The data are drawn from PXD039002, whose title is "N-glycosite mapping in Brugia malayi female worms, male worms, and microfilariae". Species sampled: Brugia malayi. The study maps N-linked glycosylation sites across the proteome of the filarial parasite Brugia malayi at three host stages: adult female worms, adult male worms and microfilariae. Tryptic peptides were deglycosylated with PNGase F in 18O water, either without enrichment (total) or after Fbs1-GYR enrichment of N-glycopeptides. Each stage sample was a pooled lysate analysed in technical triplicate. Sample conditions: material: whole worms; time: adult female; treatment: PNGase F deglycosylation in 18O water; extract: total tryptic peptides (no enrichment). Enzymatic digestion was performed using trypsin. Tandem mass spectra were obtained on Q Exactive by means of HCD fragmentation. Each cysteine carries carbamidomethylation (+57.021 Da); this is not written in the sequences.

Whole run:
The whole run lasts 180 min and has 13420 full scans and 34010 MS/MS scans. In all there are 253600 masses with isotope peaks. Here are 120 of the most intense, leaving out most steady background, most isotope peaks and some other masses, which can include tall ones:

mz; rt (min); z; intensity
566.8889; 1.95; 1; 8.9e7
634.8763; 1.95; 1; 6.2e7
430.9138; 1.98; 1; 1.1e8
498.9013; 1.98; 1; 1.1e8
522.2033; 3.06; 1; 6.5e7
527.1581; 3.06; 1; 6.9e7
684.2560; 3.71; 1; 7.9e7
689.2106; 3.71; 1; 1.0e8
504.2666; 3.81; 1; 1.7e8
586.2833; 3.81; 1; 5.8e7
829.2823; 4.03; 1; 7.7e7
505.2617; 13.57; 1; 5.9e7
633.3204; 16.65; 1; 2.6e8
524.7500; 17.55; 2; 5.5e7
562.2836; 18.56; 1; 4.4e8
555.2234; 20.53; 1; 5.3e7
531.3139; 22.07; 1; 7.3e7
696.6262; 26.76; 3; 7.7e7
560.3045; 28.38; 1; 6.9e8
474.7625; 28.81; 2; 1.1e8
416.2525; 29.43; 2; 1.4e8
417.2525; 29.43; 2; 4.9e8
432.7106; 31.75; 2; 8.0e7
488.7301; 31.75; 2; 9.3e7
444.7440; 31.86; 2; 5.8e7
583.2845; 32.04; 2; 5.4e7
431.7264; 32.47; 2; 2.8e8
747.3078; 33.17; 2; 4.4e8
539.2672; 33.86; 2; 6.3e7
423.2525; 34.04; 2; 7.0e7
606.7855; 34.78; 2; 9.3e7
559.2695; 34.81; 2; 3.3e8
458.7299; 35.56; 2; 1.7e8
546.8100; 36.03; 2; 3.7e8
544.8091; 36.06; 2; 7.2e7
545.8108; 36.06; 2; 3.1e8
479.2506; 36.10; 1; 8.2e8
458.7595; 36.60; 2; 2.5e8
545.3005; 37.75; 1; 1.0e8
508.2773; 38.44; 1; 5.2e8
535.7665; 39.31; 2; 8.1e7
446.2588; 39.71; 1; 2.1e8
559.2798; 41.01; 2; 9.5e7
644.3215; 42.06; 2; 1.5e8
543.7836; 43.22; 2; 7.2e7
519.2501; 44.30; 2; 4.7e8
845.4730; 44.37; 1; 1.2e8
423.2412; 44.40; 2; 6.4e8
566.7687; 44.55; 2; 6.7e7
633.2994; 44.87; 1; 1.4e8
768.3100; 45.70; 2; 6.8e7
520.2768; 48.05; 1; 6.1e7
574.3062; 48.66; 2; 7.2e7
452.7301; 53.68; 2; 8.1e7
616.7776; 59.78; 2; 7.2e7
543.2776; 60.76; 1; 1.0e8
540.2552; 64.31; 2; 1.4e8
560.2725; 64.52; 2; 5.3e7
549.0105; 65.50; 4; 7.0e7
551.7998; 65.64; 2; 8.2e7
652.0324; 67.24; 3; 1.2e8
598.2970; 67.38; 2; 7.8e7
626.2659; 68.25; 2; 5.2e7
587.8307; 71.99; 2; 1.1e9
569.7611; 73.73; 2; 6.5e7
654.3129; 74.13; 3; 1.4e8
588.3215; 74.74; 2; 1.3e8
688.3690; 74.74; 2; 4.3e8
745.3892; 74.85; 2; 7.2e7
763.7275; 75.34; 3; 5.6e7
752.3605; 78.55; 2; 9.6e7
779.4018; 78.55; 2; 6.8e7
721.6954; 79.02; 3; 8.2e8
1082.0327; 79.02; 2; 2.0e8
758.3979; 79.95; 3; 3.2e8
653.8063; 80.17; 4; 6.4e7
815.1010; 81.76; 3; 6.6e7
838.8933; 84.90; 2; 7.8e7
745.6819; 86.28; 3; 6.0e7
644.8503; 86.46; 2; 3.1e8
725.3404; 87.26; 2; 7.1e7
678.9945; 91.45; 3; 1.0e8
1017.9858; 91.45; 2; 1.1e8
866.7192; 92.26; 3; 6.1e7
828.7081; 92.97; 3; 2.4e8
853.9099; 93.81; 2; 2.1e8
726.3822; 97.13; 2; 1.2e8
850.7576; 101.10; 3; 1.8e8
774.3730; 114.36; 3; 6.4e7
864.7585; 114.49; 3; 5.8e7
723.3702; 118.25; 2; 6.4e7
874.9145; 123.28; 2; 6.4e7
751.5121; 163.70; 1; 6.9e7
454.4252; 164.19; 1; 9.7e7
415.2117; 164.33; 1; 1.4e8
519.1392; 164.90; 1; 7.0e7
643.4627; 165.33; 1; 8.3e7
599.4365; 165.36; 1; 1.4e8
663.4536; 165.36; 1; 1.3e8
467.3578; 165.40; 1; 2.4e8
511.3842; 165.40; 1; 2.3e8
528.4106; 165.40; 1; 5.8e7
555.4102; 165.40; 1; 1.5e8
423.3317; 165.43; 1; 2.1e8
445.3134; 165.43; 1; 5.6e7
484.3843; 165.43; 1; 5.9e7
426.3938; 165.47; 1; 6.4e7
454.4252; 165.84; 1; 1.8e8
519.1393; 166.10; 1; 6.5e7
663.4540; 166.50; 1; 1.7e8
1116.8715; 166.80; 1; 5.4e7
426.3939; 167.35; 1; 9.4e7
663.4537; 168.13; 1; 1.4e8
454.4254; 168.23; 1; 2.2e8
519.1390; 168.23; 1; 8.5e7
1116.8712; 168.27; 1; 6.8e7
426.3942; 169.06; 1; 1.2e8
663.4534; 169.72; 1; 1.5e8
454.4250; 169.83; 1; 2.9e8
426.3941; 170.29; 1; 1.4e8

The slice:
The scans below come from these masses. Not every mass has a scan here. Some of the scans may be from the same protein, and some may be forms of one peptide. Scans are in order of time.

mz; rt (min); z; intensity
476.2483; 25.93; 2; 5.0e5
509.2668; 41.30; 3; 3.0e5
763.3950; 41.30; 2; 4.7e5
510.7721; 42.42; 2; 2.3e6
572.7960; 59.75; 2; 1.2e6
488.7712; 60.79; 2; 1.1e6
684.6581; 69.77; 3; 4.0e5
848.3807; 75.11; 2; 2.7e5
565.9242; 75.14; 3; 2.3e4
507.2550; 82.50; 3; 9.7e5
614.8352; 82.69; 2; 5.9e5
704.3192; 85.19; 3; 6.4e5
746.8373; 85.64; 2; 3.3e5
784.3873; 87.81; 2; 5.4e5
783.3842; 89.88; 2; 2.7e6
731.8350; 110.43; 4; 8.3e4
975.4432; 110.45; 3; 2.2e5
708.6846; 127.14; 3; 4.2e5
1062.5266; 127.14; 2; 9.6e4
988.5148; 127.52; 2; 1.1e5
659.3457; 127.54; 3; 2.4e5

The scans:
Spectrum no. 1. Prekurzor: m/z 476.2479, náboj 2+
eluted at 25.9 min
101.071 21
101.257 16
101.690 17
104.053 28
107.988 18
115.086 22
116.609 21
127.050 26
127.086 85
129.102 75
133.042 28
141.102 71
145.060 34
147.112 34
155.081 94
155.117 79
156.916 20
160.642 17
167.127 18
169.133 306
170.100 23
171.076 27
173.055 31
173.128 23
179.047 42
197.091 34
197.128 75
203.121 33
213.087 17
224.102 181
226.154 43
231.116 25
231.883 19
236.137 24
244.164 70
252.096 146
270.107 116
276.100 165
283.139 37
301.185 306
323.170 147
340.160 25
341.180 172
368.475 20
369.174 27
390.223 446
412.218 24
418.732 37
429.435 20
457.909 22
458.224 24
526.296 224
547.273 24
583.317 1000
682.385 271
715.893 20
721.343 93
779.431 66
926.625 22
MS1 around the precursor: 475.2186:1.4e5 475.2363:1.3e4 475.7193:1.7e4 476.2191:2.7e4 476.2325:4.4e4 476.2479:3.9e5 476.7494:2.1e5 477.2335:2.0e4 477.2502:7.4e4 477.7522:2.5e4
Proposed peptides: {"DGPVGPQGPK": 0.99}
Source protein: BMA-DPY-13 (bma-col-110.1, A0A0K0JS88)
Fragment ions: {"583.317": "y6", "390.223": "y8++", "169.133": "internal PV-CO", "301.185": "y3", "682.385": "y7", "526.296": "y5", "341.180": "a4", "252.096": "b3-H2O", "270.107": "b3", "155.081": "internal GP", "127.086": "internal GP-CO", "129.102": "y1-H2O", "197.128": "internal PV", "244.164": "y2", "779.431": "y8", "226.154": "y2-H2O", "283.139": "internal GPQ", "418.732": "y9++", "145.060": "a2", "147.112": "y1", "173.055": "b2", "369.174": "b4", "340.160": "internal GPQG", "412.218": "y4-NH3", "101.071": "Q immonium"}

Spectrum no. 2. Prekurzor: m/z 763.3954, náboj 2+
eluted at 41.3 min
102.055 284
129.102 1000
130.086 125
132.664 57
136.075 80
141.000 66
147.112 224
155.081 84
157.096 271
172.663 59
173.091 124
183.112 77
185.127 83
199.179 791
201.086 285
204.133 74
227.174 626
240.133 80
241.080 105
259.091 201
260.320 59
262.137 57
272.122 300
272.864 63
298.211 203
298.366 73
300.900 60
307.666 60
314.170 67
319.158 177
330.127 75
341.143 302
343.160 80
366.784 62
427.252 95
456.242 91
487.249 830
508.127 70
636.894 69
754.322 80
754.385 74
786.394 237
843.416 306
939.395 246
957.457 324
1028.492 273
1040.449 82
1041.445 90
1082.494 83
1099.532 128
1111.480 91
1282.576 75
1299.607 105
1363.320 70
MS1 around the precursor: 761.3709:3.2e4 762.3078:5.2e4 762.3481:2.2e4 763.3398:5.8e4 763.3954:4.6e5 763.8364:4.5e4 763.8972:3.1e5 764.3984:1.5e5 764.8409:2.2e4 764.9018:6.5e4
Proposed peptides: {"IIAEAANGPTTPAGDK": 0.99}
Source protein: glutamate dehydrogenase [NAD(P)(+)] (bma-gdh-1.1, A0A0K0JSW1)
Fragment ions: {"129.102": "y1-H2O", "487.249": "y5", "199.179": "a2", "227.174": "b2", "957.457": "y10", "843.416": "y9", "341.143": "internal PAGD", "272.122": "internal AEA", "201.086": "internal AE", "102.055": "E immonium", "1028.492": "y11", "786.394": "y8", "147.112": "y1", "298.211": "b3", "319.158": "y3", "1099.532": "y12", "130.086": "y1-NH3", "173.091": "internal AE-CO", "1299.607": "y14", "427.252": "b4", "155.081": "internal GP", "185.127": "internal IA", "1082.494": "y12-NH3", "343.160": "internal AEAA", "1282.576": "y14-NH3", "754.385": "precursor-H2O++", "314.170": "internal IAE", "262.137": "y2"}

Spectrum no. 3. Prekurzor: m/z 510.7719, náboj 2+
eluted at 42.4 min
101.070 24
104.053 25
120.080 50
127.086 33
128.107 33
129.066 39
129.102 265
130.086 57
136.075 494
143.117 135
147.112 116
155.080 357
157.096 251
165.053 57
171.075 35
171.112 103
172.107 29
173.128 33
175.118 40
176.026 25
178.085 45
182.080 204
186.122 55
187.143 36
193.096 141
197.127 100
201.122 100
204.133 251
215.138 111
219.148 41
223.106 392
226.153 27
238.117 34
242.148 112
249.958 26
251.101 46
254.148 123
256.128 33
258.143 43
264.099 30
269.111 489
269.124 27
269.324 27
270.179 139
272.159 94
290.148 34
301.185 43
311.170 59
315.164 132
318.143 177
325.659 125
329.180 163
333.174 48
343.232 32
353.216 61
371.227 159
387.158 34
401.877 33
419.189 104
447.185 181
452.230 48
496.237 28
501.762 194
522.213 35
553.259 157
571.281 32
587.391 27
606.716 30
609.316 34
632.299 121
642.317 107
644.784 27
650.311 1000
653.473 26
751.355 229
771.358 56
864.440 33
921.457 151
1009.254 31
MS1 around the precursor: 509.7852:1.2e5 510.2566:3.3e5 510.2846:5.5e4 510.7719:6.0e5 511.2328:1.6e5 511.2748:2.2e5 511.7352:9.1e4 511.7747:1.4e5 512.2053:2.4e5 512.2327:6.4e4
Proposed peptides: {"VGLTPGYEGK": 0.99}
Source protein: glutamate dehydrogenase [NAD(P)(+)] (bma-gdh-1.1, A0A0K0JSW1)
Fragment ions: {"650.311": "y6", "136.075": "Y immonium", "155.080": "internal PG", "129.102": "a2", "157.096": "b2", "204.133": "y2", "751.355": "y7", "501.762": "precursor-H2O++", "447.185": "internal PGYE", "318.143": "internal PGY", "371.227": "b4", "553.259": "y5", "921.457": "y9", "270.179": "b3", "143.117": "internal GL-CO", "315.164": "y3-H2O", "325.659": "y6++", "254.148": "internal GLT-H2O", "632.299": "y6-H2O", "147.112": "y1", "215.138": "internal LT", "419.189": "internal TPGY", "171.112": "internal GL", "197.127": "internal LT-H2O", "272.159": "internal GLT", "353.216": "b4-H2O", "130.086": "y1-NH3", "186.122": "y2-H2O", "333.174": "y3", "452.230": "y9-H2O++", "187.143": "internal LT-CO", "238.117": "internal TPG-H2O", "127.086": "internal PG-CO", "864.440": "y8", "256.128": "internal TPG", "343.232": "a4", "496.237": "y4"}

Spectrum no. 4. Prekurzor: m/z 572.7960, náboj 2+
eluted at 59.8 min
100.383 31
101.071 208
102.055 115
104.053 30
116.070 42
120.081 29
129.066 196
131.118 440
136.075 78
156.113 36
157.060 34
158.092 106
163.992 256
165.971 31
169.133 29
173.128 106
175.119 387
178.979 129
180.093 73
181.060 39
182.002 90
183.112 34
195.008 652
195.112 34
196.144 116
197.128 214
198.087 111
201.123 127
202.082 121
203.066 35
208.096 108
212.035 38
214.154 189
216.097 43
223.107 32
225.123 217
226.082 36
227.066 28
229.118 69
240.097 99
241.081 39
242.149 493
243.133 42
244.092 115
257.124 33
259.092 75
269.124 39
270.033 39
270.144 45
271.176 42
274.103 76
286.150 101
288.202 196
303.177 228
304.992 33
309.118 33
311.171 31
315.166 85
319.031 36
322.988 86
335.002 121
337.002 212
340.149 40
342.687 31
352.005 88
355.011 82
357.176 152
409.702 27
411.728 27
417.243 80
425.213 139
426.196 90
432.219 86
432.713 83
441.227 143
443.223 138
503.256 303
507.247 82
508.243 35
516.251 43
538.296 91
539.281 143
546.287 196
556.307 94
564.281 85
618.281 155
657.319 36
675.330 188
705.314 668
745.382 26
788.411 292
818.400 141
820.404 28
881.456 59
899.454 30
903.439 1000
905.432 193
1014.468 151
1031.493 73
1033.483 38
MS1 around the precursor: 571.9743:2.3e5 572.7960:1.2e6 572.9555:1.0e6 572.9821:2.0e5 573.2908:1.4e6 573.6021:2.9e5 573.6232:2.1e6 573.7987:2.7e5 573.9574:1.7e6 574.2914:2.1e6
Proposed peptides: {"QDLIEEELR": 0.99}
Source protein: Bm8743 (Bm8743, A0A0J9XMU8)
Fragment ions: {"175.119": "y1", "788.411": "y6", "101.071": "a1", "288.202": "y2", "546.287": "y4", "675.330": "y5", "357.176": "b3", "244.092": "b2", "102.055": "E immonium", "158.092": "y1-NH3", "564.281": "precursor-NH3++", "417.243": "y3", "216.097": "a2", "271.176": "y2-NH3", "340.149": "b3-NH3", "657.319": "y5-H2O", "226.082": "b2-H2O", "227.066": "b2-NH3"}
Likely co-fragmented peptide: QISNLQQSISDAEQR, 3+, precursor 572.96. Ions: b2 242.149, y2 303.177, y3 432.219, b4 443.223, y4 503.256, b5 556.307, y5 618.281, y6 705.314, y7 818.400, b8 899.454, y8 905.432, y9 1033.483

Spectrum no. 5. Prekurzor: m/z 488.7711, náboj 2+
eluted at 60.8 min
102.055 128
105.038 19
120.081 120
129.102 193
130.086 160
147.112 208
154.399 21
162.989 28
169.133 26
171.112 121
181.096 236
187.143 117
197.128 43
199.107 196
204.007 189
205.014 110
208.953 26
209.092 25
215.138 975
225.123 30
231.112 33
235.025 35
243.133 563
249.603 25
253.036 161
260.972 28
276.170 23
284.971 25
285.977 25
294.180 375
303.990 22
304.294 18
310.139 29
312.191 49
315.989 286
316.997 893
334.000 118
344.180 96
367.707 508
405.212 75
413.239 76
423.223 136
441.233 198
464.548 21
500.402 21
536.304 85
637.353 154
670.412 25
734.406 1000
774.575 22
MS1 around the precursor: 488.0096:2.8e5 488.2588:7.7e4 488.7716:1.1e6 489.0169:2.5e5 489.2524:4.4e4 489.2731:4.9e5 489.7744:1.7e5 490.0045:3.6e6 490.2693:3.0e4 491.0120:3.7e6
Proposed peptides: {"IEPTLEFK": 0.99}
Source protein: glutamate dehydrogenase [NAD(P)(+)] (bma-gdh-1.1, A0A0K0JSW1)
Fragment ions: {"734.406": "y6", "215.138": "a2", "243.133": "b2", "367.707": "y6++", "294.180": "y2", "181.096": "internal PT-H2O", "147.112": "y1", "441.233": "b4", "199.107": "internal PT", "129.102": "y1-H2O", "130.086": "y1-NH3", "637.353": "y5", "423.223": "y3", "102.055": "E immonium", "171.112": "internal PT-CO", "120.081": "F immonium", "344.180": "internal TLE", "536.304": "y4", "413.239": "a4", "405.212": "y3-H2O", "312.191": "a3", "225.123": "b2-H2O", "276.170": "y2-H2O"}

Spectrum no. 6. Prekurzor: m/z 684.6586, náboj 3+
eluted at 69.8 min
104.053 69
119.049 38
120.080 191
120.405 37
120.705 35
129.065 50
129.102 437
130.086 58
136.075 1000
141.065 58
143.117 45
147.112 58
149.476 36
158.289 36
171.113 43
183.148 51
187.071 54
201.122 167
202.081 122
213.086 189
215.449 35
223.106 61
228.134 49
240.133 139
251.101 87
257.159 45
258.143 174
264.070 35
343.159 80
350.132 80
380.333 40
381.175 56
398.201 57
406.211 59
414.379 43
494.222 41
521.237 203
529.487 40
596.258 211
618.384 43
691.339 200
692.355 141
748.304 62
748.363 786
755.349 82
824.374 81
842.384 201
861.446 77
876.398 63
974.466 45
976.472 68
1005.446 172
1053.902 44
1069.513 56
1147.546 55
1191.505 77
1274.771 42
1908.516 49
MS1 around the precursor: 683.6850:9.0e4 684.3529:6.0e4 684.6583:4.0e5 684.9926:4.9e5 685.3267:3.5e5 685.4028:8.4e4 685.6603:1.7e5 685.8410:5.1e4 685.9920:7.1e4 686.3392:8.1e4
Proposed peptides: {"ADEKPDVSYADIGGLDMQK": 0.99}
Source protein: 26S proteasome subunit P45 family protein (Bma-rpt-3, A0A1P6BIG0)
Fragment ions: {"136.075": "Y immonium", "748.363": "y7", "129.102": "y1-H2O", "596.258": "b11++", "521.237": "y4", "842.384": "b8", "691.339": "y6", "213.086": "internal PD", "258.143": "y2-NH3", "1005.446": "b9", "251.101": "internal SY", "755.349": "b7", "824.374": "b8-H2O", "350.132": "internal YAD", "343.159": "internal DIGG", "861.446": "y8", "1191.505": "b11", "104.053": "M immonium", "976.472": "y9", "223.106": "internal SY-CO", "406.211": "y3", "147.112": "y1", "130.086": "y1-NH3", "187.071": "b2", "228.134": "internal IGG", "257.159": "y2-H2O", "143.117": "internal IG-CO", "171.113": "internal IG", "494.222": "b9-H2O++"}

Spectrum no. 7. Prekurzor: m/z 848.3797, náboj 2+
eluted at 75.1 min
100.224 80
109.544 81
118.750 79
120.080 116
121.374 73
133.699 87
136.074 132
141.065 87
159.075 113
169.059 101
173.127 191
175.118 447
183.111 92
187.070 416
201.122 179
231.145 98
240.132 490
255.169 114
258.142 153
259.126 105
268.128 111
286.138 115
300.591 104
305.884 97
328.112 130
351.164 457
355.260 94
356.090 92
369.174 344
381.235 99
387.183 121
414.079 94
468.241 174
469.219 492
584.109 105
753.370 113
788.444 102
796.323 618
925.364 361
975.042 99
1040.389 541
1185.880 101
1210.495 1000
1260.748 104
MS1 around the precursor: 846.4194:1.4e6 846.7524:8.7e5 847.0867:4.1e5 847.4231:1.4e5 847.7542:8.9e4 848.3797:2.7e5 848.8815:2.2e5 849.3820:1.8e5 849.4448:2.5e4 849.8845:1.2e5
Proposed peptides: {"EGVTVGLDEPDDYMR": 0.99}
Source protein: 26S proteasome subunit P45 family protein (Bma-rpt-3, A0A1P6BIG0)
Fragment ions: {"1210.495": "y10", "796.323": "y6", "1040.389": "y8", "469.219": "y3", "175.118": "y1", "187.070": "b2", "925.364": "y7", "369.174": "b4-H2O", "173.127": "internal VT-CO", "201.122": "internal VT", "468.241": "b5-H2O", "258.142": "a3", "136.074": "Y immonium", "328.112": "internal PDD", "387.183": "b4", "286.138": "b3", "159.075": "a2", "753.370": "b8-H2O", "268.128": "b3-H2O", "169.059": "b2-H2O", "183.111": "internal VT-H2O"}

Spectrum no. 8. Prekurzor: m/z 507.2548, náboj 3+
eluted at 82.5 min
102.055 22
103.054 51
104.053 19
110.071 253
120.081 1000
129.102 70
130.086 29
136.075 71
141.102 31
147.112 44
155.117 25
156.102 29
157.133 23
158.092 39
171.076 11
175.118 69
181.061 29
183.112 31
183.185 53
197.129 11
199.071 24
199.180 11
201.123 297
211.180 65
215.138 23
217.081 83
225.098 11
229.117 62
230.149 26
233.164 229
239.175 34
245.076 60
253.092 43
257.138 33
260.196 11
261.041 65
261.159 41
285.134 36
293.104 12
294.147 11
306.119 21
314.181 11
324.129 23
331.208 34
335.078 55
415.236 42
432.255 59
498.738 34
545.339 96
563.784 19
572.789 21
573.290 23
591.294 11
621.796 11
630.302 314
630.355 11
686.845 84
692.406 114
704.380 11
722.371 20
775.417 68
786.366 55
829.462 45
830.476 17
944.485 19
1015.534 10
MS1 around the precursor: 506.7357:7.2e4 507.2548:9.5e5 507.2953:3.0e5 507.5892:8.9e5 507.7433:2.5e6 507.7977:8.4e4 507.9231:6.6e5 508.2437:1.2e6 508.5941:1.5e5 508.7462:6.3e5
Proposed peptides: {"FLDEADHFLTGVR": 0.99}
Source protein: Bm12899, isoform a (Bm12899, A0A1I9G5Y9)
Fragment ions: {"120.081": "F immonium", "630.302": "y11++", "201.123": "internal LD-CO", "110.071": "H immonium", "233.164": "a2", "692.406": "y6", "545.339": "y5", "686.845": "y12++", "217.081": "internal DE-CO", "175.118": "y1", "229.117": "internal LD", "245.076": "internal DE", "432.255": "y4", "829.462": "y7", "253.092": "internal DH", "415.236": "y7++", "261.159": "b2", "158.092": "y1-NH3", "285.134": "internal HF", "331.208": "y3", "257.138": "internal HF-CO", "215.138": "internal LT", "324.129": "internal ADH", "573.290": "y10++ M+1", "102.055": "E immonium", "572.789": "y10++", "944.485": "y8", "563.784": "y10-H2O++", "197.129": "internal LT-H2O", "314.181": "y3-NH3", "225.098": "internal DH-CO", "1015.534": "y9"}

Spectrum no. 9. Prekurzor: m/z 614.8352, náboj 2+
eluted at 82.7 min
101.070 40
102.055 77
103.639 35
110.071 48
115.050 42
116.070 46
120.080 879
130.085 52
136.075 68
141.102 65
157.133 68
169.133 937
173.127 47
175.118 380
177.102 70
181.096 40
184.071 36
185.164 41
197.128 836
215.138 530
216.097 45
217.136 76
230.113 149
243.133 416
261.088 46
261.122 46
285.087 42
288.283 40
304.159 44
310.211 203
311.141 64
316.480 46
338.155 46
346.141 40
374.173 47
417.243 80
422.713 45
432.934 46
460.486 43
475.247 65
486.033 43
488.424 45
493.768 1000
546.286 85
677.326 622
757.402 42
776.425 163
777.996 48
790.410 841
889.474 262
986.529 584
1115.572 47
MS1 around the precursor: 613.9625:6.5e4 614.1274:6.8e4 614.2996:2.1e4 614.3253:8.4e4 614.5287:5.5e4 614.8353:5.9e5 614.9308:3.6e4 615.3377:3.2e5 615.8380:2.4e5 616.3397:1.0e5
Proposed peptides: {"LEPVIMELER": 0.99}
Source protein: 6-phosphofructo-2-kinase (Bma-pfkb-1.1, A0A4E9FEL3)
Fragment ions: {"493.768": "y8++", "169.133": "internal PV-CO", "790.410": "y6", "197.128": "internal PV", "677.326": "y5", "986.529": "y8", "215.138": "a2", "243.133": "b2", "175.118": "y1", "889.474": "y7", "310.211": "internal PVI", "546.286": "y4", "417.243": "y3", "102.055": "E immonium", "1115.572": "y9", "374.173": "internal IME", "261.088": "internal ME", "304.159": "y2"}

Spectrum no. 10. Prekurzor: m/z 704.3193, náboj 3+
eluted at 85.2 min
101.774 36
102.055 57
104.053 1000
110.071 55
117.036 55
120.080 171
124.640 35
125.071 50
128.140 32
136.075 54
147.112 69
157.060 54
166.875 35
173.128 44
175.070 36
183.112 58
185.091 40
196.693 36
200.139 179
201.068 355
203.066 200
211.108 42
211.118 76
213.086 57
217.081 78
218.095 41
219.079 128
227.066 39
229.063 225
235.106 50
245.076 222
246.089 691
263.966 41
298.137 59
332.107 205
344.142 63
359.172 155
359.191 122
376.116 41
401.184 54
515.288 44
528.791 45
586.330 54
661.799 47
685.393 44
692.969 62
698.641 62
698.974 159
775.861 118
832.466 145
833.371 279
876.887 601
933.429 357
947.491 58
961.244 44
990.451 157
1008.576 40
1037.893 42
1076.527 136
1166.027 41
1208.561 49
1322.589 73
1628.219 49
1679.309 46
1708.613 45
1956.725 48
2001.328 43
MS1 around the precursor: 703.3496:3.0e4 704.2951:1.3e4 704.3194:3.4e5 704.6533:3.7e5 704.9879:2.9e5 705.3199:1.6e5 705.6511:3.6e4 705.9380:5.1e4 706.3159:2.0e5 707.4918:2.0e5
Proposed peptides: {"MNLSDEVDMEDFVARPDK": 0.99}
Source protein: 26S proteasome subunit P45 family protein (Bma-rpt-3, A0A1P6BIG0)
Fragment ions: {"104.053": "M immonium", "246.089": "b2", "876.887": "b15++", "933.429": "y16++", "833.371": "y14++", "229.063": "b2-NH3", "245.076": "internal DE", "332.107": "internal SDE", "203.066": "internal SD", "120.080": "F immonium", "990.451": "y17++", "359.172": "b3", "832.466": "y7", "1076.527": "y9", "359.191": "y3", "775.861": "y13++", "217.081": "internal DE-CO", "1322.589": "y11", "147.112": "y1", "344.142": "internal DEV", "698.641": "precursor-NH3+++", "947.491": "y8", "213.086": "internal PD", "102.055": "E immonium", "586.330": "y5", "661.799": "y11++", "685.393": "y6", "515.288": "y4", "218.095": "a2", "376.116": "internal DME", "185.091": "internal PD-CO", "227.066": "internal DE-H2O", "175.070": "internal SD-CO"}

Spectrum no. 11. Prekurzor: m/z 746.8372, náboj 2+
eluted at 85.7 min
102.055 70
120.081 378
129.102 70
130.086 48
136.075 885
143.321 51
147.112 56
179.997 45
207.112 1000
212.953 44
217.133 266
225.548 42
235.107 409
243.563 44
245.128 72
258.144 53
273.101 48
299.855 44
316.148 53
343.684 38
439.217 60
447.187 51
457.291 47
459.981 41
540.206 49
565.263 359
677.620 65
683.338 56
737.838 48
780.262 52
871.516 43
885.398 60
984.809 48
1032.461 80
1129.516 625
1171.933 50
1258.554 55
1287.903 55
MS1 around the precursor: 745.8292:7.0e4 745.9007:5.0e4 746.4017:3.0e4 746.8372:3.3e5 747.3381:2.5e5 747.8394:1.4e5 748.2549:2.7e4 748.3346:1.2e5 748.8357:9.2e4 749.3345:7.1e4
Proposed peptides: {"AYEPFSDLMYEK": 0.99}
Source protein: glutamate dehydrogenase [NAD(P)(+)] (bma-gdh-1.1, A0A0K0JSW1)
Fragment ions: {"207.112": "a2", "136.075": "Y immonium", "1129.516": "y9", "235.107": "b2", "120.081": "F immonium", "565.263": "y9++", "217.133": "internal PF-CO", "1032.461": "y8", "245.128": "internal PF", "129.102": "y1-H2O", "102.055": "E immonium", "439.217": "y3", "885.398": "y7", "147.112": "y1", "683.338": "y5", "1258.554": "y10", "316.148": "internal SDL", "258.144": "y2-H2O", "447.187": "internal PFSD", "130.086": "y1-NH3"}

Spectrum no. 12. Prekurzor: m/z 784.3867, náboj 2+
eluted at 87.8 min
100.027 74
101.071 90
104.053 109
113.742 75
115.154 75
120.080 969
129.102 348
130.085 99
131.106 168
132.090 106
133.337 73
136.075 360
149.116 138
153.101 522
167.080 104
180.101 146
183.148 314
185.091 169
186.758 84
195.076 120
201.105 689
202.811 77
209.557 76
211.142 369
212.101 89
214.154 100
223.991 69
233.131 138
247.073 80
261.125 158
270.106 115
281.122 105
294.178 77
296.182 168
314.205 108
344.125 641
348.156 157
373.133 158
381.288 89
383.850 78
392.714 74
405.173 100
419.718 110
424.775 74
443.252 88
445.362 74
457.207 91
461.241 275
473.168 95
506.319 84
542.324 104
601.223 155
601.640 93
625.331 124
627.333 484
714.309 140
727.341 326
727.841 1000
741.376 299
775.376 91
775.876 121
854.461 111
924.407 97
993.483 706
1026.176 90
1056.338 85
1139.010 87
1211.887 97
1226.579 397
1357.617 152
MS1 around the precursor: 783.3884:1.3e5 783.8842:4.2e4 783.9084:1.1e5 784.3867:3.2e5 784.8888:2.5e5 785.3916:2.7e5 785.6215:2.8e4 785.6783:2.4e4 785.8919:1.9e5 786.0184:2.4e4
Proposed peptides: {"LPMDEQINPSFFK via the M+2 peak": 0.45, "LPMDEQIN(deam)PSFFK via the M+1 peak": 0.10}
The extra dalton could be deamidation or an isotope peak.
Source protein: glutamate dehydrogenase [NAD(P)(+)] (bma-gdh-1.1, A0A0K0JSW1), if the peptide is right
Fragment ions (first sequence): {"120.080": "F immonium", "211.142": "b2", "129.102": "y1-H2O", "183.148": "a2", "714.309": "b6", "625.331": "y5", "104.053": "M immonium", "130.085": "y1-NH3", "924.407": "b8-NH3", "457.207": "b4", "101.071": "Q immonium", "294.178": "y2"}

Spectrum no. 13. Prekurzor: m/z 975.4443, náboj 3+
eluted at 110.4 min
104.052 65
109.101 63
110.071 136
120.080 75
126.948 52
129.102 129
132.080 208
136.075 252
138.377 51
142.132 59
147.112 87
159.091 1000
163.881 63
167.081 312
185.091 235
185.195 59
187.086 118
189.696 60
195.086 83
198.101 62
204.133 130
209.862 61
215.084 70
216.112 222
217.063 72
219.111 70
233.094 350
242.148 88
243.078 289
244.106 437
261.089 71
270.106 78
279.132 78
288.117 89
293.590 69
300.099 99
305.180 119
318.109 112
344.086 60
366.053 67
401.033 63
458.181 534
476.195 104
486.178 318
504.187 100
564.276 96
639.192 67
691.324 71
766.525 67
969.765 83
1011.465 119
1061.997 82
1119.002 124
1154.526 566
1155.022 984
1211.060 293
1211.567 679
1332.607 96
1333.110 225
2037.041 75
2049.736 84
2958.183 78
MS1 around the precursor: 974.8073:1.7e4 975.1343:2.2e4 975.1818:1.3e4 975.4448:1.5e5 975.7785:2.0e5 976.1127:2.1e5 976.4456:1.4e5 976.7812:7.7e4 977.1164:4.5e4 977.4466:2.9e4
Proposed peptides: {"EMGWIADTYAQTVGHLENDASACVTGK": 0.90}
Source protein: glutamate dehydrogenase [NAD(P)(+)] (bma-gdh-1.1, A0A0K0JSW1)
Fragment ions: {"159.091": "W immonium", "1155.022": "y22++ M+1", "1211.567": "y23++ M+1", "1154.526": "y22++", "244.106": "internal GW", "233.094": "a2", "486.178": "b4-H2O", "1211.060": "y23++", "243.078": "b2-H2O", "136.075": "Y immonium", "1333.110": "y25++ M+1", "216.112": "internal GW-CO", "110.071": "H immonium", "204.133": "y2", "129.102": "y1-H2O", "1119.002": "y21++", "305.180": "y3", "318.109": "b3", "476.195": "a4", "504.187": "b4", "300.099": "b3-H2O", "1332.607": "y25++", "564.276": "y5", "288.117": "internal ADT", "147.112": "y1", "969.765": "precursor-NH3+++", "195.086": "internal GH", "270.106": "internal ADT-H2O", "261.089": "b2", "104.052": "M immonium"}

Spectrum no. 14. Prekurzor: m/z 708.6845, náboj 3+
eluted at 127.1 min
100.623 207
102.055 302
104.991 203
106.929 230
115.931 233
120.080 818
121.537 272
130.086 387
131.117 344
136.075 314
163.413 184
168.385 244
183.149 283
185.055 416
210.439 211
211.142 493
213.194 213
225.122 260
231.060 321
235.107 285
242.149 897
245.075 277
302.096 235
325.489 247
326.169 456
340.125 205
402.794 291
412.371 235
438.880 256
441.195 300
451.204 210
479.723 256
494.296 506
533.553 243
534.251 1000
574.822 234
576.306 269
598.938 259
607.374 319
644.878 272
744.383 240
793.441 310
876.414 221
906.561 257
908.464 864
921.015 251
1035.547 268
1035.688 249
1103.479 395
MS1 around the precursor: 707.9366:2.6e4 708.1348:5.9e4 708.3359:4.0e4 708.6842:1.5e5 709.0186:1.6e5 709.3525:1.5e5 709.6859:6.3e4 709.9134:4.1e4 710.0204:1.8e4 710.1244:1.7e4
Proposed peptides: {"LQYEPIDDELDDALSFIK": 0.90}
Source protein: 6-phosphofructo-2-kinase (Bma-pfkb-1.1, A0A4E9FEL3)
Fragment ions: {"534.251": "b4", "242.149": "b2", "908.464": "y8", "120.080": "F immonium", "494.296": "y4", "326.169": "internal PID", "1103.479": "b9", "130.086": "y1-NH3", "607.374": "y5", "136.075": "Y immonium", "793.441": "y7", "102.055": "E immonium", "441.195": "internal PIDD", "225.122": "b2-NH3", "744.383": "b6", "302.096": "internal DDA"}

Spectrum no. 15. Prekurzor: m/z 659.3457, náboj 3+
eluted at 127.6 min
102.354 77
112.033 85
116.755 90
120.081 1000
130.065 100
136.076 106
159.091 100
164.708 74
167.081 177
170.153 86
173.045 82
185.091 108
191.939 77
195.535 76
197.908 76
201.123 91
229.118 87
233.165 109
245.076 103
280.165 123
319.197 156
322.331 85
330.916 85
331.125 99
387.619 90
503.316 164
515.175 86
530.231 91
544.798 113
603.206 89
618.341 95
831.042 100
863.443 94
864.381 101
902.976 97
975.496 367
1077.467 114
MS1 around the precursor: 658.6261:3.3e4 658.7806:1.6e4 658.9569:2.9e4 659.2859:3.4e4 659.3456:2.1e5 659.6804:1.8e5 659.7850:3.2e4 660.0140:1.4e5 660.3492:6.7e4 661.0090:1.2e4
Proposed peptides: {"ENSPSIIFIDEIDAIATK": 0.90}
Source protein: 26S proteasome subunit P45 family protein (Bma-rpt-3, A0A1P6BIG0)
Fragment ions: {"120.081": "F immonium", "975.496": "y9", "167.081": "internal SP-H2O", "503.316": "y5", "319.197": "y3", "544.798": "y10++", "185.091": "internal SP", "245.076": "internal DE", "331.125": "b3", "618.341": "y6", "201.123": "internal SI", "229.118": "internal ID"}

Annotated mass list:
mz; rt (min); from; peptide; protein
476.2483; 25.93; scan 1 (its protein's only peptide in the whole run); DGPVGPQGPK; bma-col-110.1 (rests on one peptide)
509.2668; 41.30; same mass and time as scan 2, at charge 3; IIAEAANGPTTPAGDK; bma-gdh-1.1
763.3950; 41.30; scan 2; IIAEAANGPTTPAGDK; bma-gdh-1.1
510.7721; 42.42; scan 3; VGLTPGYEGK; bma-gdh-1.1
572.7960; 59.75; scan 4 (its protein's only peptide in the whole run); QDLIEEELR; Bm8743 (A0A0J9XMU8) (rests on one peptide)
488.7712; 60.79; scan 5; IEPTLEFK; bma-gdh-1.1
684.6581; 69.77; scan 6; ADEKPDVSYADIGGLDMQK; Bma-rpt-3
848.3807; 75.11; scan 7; EGVTVGLDEPDDYMR; Bma-rpt-3
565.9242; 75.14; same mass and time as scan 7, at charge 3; EGVTVGLDEPDDYMR; Bma-rpt-3
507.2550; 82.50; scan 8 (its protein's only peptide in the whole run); FLDEADHFLTGVR; Bm12899, isoform a (A0A1I9G5Y9) (rests on one peptide)
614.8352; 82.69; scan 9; LEPVIMELER; Bma-pfkb-1.1
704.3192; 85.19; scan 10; MNLSDEVDMEDFVARPDK; Bma-rpt-3
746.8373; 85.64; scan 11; AYEPFSDLMYEK; bma-gdh-1.1
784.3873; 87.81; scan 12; LPMDEQINPSFFK via the M+2 peak (only a guess); bma-gdh-1.1, if the peptide is right
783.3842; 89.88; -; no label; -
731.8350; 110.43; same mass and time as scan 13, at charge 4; EMGWIADTYAQTVGHLENDASACVTGK; bma-gdh-1.1
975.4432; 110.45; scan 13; EMGWIADTYAQTVGHLENDASACVTGK; bma-gdh-1.1
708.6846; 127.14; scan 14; LQYEPIDDELDDALSFIK; Bma-pfkb-1.1
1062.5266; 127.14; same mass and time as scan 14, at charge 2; LQYEPIDDELDDALSFIK; Bma-pfkb-1.1
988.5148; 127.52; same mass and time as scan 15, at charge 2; ENSPSIIFIDEIDAIATK; Bma-rpt-3
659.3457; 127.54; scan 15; ENSPSIIFIDEIDAIATK; Bma-rpt-3

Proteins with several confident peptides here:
- Scans 2, 3, 5, 11 and 13: 5 peptides of glutamate dehydrogenase [NAD(P)(+)] (bma-gdh-1.1, A0A0K0JSW1). These scans cover residues 217-243, 278-287, 351-362, 387-402 and 472-479 of its 543 residues. Scan 12 may belong here too.
- Scans 6, 7, 10 and 15: 4 peptides of 26S proteasome subunit P45 family protein (Bma-rpt-3, A0A1P6BIG0). These scans cover residues 19-33, 146-164, 246-263 and 342-359 of its 408 residues.
- Scans 9 and 14: 2 peptides of 6-phosphofructo-2-kinase (Bma-pfkb-1.1, A0A4E9FEL3). These scans cover residues 183-200 and 360-369 of its 456 residues.